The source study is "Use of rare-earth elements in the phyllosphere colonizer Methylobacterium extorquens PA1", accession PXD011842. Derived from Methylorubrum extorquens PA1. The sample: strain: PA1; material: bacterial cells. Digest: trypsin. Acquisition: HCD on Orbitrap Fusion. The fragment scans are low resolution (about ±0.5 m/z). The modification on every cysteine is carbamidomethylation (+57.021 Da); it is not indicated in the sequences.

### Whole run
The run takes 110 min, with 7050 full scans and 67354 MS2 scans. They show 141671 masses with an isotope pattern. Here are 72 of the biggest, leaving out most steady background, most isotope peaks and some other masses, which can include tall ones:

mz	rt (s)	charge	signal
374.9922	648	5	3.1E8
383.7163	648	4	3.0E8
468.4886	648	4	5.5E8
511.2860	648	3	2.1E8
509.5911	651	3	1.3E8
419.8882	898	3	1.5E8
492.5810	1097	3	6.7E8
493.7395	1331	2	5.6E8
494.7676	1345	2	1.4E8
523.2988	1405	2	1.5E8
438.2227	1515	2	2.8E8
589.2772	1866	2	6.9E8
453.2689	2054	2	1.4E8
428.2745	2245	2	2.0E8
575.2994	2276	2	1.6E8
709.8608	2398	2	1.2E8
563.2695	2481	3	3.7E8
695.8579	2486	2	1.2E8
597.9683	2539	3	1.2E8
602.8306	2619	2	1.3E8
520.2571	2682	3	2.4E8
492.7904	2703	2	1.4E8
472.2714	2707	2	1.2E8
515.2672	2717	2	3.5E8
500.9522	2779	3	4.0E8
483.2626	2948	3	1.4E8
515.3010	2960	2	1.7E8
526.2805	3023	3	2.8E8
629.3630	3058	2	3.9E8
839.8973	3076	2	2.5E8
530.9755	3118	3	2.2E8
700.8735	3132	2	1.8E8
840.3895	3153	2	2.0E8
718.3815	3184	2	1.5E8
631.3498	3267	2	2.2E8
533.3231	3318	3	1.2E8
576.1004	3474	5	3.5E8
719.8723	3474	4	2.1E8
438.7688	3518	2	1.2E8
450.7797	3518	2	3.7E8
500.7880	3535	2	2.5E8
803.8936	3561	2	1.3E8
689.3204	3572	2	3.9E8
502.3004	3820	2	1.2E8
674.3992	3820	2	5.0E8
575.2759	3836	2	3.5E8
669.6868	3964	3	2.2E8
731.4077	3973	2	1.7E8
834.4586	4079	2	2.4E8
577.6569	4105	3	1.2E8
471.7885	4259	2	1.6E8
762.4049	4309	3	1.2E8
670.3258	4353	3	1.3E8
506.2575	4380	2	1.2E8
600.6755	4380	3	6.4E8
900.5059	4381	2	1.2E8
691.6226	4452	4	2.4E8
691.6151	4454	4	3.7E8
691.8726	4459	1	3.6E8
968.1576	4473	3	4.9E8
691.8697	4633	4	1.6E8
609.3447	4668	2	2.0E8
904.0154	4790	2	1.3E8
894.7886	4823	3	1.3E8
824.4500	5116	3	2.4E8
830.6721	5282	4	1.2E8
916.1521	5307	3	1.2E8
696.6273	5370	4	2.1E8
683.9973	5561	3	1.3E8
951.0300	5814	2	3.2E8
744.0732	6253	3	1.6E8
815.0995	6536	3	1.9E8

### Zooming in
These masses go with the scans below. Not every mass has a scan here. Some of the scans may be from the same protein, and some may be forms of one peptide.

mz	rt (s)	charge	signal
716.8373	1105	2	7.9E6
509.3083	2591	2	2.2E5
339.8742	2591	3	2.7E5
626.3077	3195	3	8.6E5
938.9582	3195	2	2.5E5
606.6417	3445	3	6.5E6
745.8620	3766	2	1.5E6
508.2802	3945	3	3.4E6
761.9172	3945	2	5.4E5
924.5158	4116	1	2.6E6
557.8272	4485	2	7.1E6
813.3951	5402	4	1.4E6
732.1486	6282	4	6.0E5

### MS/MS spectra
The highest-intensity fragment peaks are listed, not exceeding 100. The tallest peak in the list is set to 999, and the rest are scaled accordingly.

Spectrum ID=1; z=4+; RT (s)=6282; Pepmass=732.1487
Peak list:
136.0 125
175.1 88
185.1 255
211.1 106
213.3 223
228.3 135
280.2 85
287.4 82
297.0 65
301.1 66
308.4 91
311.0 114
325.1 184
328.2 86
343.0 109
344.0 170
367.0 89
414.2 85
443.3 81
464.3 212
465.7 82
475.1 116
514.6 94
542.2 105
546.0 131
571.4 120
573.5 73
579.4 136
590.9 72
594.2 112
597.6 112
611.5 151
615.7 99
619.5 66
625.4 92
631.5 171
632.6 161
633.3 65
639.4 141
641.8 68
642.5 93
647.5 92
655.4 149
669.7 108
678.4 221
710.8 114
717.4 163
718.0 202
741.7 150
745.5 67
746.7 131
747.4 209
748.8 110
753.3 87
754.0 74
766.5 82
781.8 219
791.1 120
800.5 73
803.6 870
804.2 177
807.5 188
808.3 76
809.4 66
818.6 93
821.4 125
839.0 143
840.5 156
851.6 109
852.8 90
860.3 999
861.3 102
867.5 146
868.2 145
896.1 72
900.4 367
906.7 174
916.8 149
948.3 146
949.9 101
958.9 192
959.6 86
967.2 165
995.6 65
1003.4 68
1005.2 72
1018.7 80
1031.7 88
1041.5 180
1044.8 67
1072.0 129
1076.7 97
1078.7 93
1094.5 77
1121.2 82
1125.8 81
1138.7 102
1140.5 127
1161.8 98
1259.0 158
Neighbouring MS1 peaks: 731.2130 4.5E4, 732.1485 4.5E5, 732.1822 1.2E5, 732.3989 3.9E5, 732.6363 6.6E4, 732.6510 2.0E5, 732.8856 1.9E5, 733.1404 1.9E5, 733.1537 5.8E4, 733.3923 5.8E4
Top candidate: VLDLDLPVQTLLTADRQNLEVDAFAR, probability 99%
Peak assignments: y1 175.1 | b2 213.3 | y2-H2O 228.3 | b3 328.2 | y4 464.3 | y5 579.4 | y6 678.4 | y13 2+ or y20 3+ 753.3 | b7 766.5 | y14 2+ 803.6 | y7 807.5 | y7 iso1 808.3 | y15 2+ 860.3 | y16 2+ 916.8 | y17 2+ 967.2 | b18 2+ 1003.4 | b10-H2O 1076.7 | b10 1094.5

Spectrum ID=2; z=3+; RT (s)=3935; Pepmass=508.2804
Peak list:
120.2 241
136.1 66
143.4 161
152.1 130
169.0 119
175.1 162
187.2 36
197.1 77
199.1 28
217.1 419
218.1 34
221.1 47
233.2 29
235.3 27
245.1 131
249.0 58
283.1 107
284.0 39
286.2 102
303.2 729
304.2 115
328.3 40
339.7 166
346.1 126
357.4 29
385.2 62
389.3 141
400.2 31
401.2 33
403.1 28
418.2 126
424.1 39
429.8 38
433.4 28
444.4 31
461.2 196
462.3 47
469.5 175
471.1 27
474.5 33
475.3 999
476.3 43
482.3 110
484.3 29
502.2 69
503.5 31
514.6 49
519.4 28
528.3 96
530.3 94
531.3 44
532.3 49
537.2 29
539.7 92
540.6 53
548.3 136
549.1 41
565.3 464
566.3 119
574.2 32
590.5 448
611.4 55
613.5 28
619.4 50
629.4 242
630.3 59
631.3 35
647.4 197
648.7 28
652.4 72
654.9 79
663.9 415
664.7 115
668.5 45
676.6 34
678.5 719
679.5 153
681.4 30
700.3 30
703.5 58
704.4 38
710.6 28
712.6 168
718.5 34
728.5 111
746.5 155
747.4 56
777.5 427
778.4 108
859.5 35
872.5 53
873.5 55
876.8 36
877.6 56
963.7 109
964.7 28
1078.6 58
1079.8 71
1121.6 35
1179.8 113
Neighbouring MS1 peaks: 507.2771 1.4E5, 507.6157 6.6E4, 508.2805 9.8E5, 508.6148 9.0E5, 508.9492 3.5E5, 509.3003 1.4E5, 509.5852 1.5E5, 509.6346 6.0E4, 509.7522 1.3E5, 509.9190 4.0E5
Top candidate: VPFTDSVVLFDKR, probability 99%
Peak assignments: Imm-F 120.2 | y2 2+ 152.1 | a2 169.0 | y1 175.1 | b2 197.1 | y4 2+ 283.1 | y2-NH3 286.2 | y2 303.2 | y5 2+ 339.7 | y6 2+ 389.3 | y3-H2O 400.2 | y3 418.2 | y12 3+ 475.3 | y8 2+ 482.3 | y9 2+ 539.7 | y4-NH3 548.3 | y4-NH3 iso1 549.1 | y4 565.3 | y4 iso1 566.3 | y10 2+ 590.5 | b6-H2O 629.4 | b6-H2O iso1 630.3 | b6 647.4 | y11 2+ 663.9 | y5 678.5 | y5 iso1 679.5 | y12 2+ 712.6 | b7 746.5 | b7 iso1 747.4 | y6 777.5 | y6 iso1 778.4 | y8 963.7 | y8 iso1 964.7 | y9 1078.6 | y10 1179.8

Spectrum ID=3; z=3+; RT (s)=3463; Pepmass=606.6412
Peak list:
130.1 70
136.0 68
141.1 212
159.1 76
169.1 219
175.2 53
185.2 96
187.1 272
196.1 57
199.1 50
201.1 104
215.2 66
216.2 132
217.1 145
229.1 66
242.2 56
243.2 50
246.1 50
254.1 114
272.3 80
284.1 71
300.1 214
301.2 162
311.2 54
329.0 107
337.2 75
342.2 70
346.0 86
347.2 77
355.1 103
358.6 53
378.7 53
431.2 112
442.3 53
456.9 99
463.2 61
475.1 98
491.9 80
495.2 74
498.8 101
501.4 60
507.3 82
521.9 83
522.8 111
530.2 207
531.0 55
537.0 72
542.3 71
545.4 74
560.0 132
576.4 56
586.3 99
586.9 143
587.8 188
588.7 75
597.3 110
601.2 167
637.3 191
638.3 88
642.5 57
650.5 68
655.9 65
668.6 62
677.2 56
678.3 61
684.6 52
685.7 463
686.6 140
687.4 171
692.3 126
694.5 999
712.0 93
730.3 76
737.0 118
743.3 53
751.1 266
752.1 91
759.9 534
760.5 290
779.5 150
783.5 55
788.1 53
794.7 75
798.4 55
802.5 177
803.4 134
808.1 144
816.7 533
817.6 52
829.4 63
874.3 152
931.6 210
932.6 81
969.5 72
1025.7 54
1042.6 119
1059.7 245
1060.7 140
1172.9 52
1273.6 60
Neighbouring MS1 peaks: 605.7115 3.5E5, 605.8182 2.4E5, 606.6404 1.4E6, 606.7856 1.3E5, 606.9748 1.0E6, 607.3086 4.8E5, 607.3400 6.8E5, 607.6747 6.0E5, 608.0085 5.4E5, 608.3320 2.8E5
Top candidate: ADLMNTIQEDVNKQAK, probability 99%
Peak assignments: a2 159.1 | b2-H2O 169.1 | b2 187.1 | a3 272.3 | b3 300.1 | b4 431.2 | y13 3+ 507.3 | y9 2+ 530.2 | b5 545.4 | y10 2+ 586.9 | y11 2+ 637.3 | y12-H2O 2+ 685.7 | y6 687.4 | y12 2+ 694.5 | b13 2+ 737.0 | y13-H2O 2+ 751.1 | y13 2+ 759.9 | y7 802.5 | y14 2+ 816.7 | y15 2+ 874.3 | y8 931.6 | y8 iso1 932.6 | y9-NH3 1042.6 | y9 1059.7 | y9 iso1 1060.7 | y11 1273.6

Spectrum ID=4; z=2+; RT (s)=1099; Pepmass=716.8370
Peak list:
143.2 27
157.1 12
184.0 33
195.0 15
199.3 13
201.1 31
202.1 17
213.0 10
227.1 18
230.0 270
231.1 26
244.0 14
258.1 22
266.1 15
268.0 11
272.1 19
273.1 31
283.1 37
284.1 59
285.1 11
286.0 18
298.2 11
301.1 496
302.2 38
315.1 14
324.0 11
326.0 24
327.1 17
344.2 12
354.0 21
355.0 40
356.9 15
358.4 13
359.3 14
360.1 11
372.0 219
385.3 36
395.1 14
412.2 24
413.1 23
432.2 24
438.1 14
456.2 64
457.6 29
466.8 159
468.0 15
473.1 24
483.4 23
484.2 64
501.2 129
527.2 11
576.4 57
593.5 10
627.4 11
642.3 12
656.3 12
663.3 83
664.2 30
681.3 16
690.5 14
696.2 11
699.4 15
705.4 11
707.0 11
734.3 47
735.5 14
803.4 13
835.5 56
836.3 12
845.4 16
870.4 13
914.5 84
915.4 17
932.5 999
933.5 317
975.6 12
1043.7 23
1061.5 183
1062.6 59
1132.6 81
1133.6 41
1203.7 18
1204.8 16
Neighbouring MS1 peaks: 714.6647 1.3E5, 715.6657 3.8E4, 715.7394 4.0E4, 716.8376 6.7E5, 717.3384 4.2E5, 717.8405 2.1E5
Top candidate: NDAAEPTASGSGTVR, probability 99%
Peak assignments: b2 230.0 | a3 273.1 | b3-H2O 283.1 | b3-NH3 284.1 | b3 301.1 | b4-H2O 354.0 | b4-NH3 355.0 | b4 372.0 | y4 432.2 | y10 2+ 466.8 | a5 473.1 | b5-NH3 484.2 | b5 501.2 | y6 576.4 | y7 663.3 | y7 iso1 664.2 | y8 734.3 | y8 iso1 735.5 | y9 835.5 | y10-H2O or b10 914.5 | y10 932.5 | y10 iso1 933.5 | y11 1061.5 | y11 iso1 1062.6 | y12 1132.6 | y12 iso1 1133.6

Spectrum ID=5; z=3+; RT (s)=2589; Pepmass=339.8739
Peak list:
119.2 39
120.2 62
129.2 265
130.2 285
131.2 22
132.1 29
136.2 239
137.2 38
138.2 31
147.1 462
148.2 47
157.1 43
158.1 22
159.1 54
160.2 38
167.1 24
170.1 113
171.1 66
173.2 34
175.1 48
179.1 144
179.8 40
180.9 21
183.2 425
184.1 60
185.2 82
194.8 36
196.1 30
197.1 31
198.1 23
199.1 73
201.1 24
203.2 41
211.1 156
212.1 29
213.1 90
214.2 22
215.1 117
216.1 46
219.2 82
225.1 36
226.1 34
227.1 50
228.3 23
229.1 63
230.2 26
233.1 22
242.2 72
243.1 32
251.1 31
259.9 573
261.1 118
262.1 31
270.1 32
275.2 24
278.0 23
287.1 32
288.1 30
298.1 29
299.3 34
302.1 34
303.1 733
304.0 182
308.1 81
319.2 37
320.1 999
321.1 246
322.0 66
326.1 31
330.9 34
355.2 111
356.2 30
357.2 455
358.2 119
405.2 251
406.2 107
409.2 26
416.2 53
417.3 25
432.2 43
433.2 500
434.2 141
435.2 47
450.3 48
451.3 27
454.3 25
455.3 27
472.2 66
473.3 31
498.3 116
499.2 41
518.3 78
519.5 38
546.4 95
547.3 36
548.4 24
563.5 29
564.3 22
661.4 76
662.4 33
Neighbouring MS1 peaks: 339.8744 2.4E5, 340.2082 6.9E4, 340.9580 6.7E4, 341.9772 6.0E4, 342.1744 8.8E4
Top candidate: YRIIDPLK, probability 98%
Peak assignments: y1 147.1 | y3 2+ 179.1 | b2-NH3 303.1 | b2 320.1 | y3 357.2 | y3 iso1 358.2 | a3 405.2 | b3 433.2 | b3 iso1 434.2 | y4 472.2 | b4 546.4 | b4 iso1 547.3 | b5 661.4 | b5 iso1 662.4

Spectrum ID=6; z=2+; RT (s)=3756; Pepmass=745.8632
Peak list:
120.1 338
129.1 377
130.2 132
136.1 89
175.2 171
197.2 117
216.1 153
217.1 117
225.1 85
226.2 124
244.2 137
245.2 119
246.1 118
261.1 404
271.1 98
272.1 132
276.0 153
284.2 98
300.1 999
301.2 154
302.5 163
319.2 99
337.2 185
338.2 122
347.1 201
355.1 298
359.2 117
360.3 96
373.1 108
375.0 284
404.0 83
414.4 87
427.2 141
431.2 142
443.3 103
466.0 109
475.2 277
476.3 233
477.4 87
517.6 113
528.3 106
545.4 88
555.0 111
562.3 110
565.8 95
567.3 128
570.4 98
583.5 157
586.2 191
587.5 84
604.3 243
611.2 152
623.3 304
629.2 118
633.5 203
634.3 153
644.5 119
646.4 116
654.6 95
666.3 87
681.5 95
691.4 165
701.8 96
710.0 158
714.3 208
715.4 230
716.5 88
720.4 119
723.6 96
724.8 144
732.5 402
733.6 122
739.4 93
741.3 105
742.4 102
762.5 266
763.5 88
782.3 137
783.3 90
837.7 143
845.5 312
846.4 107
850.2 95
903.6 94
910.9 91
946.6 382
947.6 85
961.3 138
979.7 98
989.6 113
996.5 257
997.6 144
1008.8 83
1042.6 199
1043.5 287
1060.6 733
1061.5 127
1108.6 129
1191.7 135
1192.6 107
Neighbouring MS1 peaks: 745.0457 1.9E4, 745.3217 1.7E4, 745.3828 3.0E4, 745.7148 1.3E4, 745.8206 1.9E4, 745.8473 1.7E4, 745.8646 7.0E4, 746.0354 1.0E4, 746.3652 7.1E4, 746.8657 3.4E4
Against scan 3, the neutral mass is about 327.19 Da lighter. The peaks in common include scan 3's b3, b4 and b5. Shifted by that mass: that scan's y7 to 475.2 (y4 here), y8 to 604.3 (y5 here), y9 to 732.5 (y6 here), y11 to 946.6 (y8 here).
Top candidate: ADLMNTIQEDVNK, probability 99%
Peak assignments: y1-H2O 129.1 | y2-NH3 244.2 | y2 261.1 | a3 272.1 | b3 300.1 | b4 431.2 | y4 475.2 | b5-NH3 528.3 | b5 545.4 | y5 604.3 | b6 646.4 | y6 732.5 | y6 iso1 733.6 | y7 845.5 | y7 iso1 846.4 | y8 946.6 | y8 iso1 947.6 | y9 1060.6 | y9 iso1 1061.5 | y10 1191.7 | y10 iso1 1192.6

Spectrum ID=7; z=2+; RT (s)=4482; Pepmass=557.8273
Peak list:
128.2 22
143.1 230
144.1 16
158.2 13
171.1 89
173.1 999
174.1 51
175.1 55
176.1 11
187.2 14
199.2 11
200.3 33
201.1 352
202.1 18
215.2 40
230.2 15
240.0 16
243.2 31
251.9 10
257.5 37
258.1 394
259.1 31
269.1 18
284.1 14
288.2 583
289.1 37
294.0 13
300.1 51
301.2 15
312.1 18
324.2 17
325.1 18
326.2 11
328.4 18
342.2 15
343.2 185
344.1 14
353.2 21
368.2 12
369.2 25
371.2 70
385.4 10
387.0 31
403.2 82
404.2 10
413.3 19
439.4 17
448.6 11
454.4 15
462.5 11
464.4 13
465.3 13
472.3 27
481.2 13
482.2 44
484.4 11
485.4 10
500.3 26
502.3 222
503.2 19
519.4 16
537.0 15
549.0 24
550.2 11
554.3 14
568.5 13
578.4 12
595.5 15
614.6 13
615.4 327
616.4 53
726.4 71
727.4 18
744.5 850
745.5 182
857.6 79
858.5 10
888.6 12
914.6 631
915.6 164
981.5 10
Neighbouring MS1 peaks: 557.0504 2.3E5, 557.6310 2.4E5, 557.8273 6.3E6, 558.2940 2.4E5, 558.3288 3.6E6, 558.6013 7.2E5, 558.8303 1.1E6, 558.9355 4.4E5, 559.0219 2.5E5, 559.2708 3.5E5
Top candidate: SLGIEIVDLR, probability 99%
Peak assignments: a2 173.1 | y1 175.1 | b2 201.1 | b3 258.1 | y2 288.2 | a4 343.2 | b4-H2O 353.2 | b4 371.2 | y3 403.2 | y3 iso1 404.2 | a5 472.3 | b5-H2O 482.2 | b5 500.3 | y4 502.3 | y4 iso1 503.2 | p-H2O 2+ 549.0 | y5 615.4 | y5 iso1 616.4 | y6-H2O 726.4 | y6 744.5 | y6 iso1 745.5 | y7 857.6 | y7 iso1 858.5 | y8 914.6 | y8 iso1 915.6

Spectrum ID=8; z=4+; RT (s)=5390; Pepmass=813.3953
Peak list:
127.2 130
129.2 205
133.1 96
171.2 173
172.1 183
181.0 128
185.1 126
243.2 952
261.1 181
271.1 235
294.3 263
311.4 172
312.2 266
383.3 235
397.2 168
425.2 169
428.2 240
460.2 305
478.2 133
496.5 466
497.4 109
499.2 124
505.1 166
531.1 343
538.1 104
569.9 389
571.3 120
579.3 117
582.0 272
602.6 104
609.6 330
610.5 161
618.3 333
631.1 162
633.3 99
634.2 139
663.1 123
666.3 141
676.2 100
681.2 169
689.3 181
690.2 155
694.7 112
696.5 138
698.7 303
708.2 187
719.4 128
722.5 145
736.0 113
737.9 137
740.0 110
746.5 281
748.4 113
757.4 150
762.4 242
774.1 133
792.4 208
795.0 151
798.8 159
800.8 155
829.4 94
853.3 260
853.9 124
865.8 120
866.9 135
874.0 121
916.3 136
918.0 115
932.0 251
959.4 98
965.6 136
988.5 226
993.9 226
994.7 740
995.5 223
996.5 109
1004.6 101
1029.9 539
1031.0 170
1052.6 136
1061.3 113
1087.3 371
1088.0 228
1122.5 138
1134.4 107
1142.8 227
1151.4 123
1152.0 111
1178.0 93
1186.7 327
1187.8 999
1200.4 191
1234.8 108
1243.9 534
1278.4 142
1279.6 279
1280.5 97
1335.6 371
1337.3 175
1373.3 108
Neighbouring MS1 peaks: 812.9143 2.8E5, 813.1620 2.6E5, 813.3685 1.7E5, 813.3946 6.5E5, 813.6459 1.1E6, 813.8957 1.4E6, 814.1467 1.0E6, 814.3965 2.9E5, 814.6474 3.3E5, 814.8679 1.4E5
Top candidate: no confident match

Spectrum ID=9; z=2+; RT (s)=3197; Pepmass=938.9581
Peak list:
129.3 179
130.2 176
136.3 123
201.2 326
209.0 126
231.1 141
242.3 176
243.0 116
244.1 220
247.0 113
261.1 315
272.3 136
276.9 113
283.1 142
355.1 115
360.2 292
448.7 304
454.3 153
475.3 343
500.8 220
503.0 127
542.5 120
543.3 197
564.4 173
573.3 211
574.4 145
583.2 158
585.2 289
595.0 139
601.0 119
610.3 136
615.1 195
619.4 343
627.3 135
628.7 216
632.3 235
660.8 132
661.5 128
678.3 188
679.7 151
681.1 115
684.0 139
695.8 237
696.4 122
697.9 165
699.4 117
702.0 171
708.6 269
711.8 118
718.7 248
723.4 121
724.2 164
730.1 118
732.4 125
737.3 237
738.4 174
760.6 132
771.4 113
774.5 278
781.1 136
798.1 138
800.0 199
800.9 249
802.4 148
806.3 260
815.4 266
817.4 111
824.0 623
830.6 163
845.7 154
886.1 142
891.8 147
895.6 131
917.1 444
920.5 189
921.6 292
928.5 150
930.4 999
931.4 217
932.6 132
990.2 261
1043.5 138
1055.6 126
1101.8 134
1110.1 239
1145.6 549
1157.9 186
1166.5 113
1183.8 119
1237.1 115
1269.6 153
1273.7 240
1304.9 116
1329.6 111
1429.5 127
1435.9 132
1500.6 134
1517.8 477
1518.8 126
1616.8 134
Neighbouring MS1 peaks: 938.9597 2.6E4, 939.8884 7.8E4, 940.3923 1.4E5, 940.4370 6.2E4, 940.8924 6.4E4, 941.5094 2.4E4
Against scan 6, the neutral mass is about 386.19 Da heavier. Shared peaks include that scan's y2, y4, y6 and y7. Shifted by that mass: scan 6's b4 to 817.4 (b7 here).
Top candidate: TERADLMNTIQEDVNK, probability 99%
Peak assignments: b2 231.1 | y2 261.1 | y3 360.2 | y4 475.3 | b5 573.3 | y6 732.4 | b7 817.4 | y14 2+ 824.0 | y7 845.7 | y8-H2O 928.5 | p-H2O 2+ 930.4 | y9-NH3 1043.5 | b10 1145.6 | b11 1273.7 | y11 1304.9 | b13 1517.8 | b13 iso1 1518.8 | b14 1616.8

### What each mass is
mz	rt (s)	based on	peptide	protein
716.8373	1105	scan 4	NDAAEPTASGSGTVR	Protein HflC (A0A1S1P5Q4)
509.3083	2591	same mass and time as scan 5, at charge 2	YRIIDPLK	Protein HflC (A0A1S1P5Q4)
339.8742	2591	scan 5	YRIIDPLK	Protein HflC (A0A1S1P5Q4)
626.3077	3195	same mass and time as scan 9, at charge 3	TERADLMNTIQEDVNK	Protein HflC (A0A1S1P5Q4)
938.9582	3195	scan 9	TERADLMNTIQEDVNK	Protein HflC (A0A1S1P5Q4)
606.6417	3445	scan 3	ADLMNTIQEDVNKQAK	Protein HflC (A0A1S1P5Q4)
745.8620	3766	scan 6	ADLMNTIQEDVNK	Protein HflC (A0A1S1P5Q4)
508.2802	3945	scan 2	VPFTDSVVLFDKR	Protein HflC (A0A1S1P5Q4)
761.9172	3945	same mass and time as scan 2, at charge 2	VPFTDSVVLFDKR	Protein HflC (A0A1S1P5Q4)
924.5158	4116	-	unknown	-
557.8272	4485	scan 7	SLGIEIVDLR	Protein HflC (A0A1S1P5Q4)
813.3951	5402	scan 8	unknown	-
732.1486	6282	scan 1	VLDLDLPVQTLLTADRQNLEVDAFAR	Protein HflC (A0A1S1P5Q4)

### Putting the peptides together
- Scans 1, 2, 3, 4, 5, 6, 7 and 9: 8 peptides of Protein HflC (BK022_00530, A0A1S1P5Q4, Methylorubrum extorquens). These scans cover residues 60-106, 144-172 and 302-316 of its 316 residues.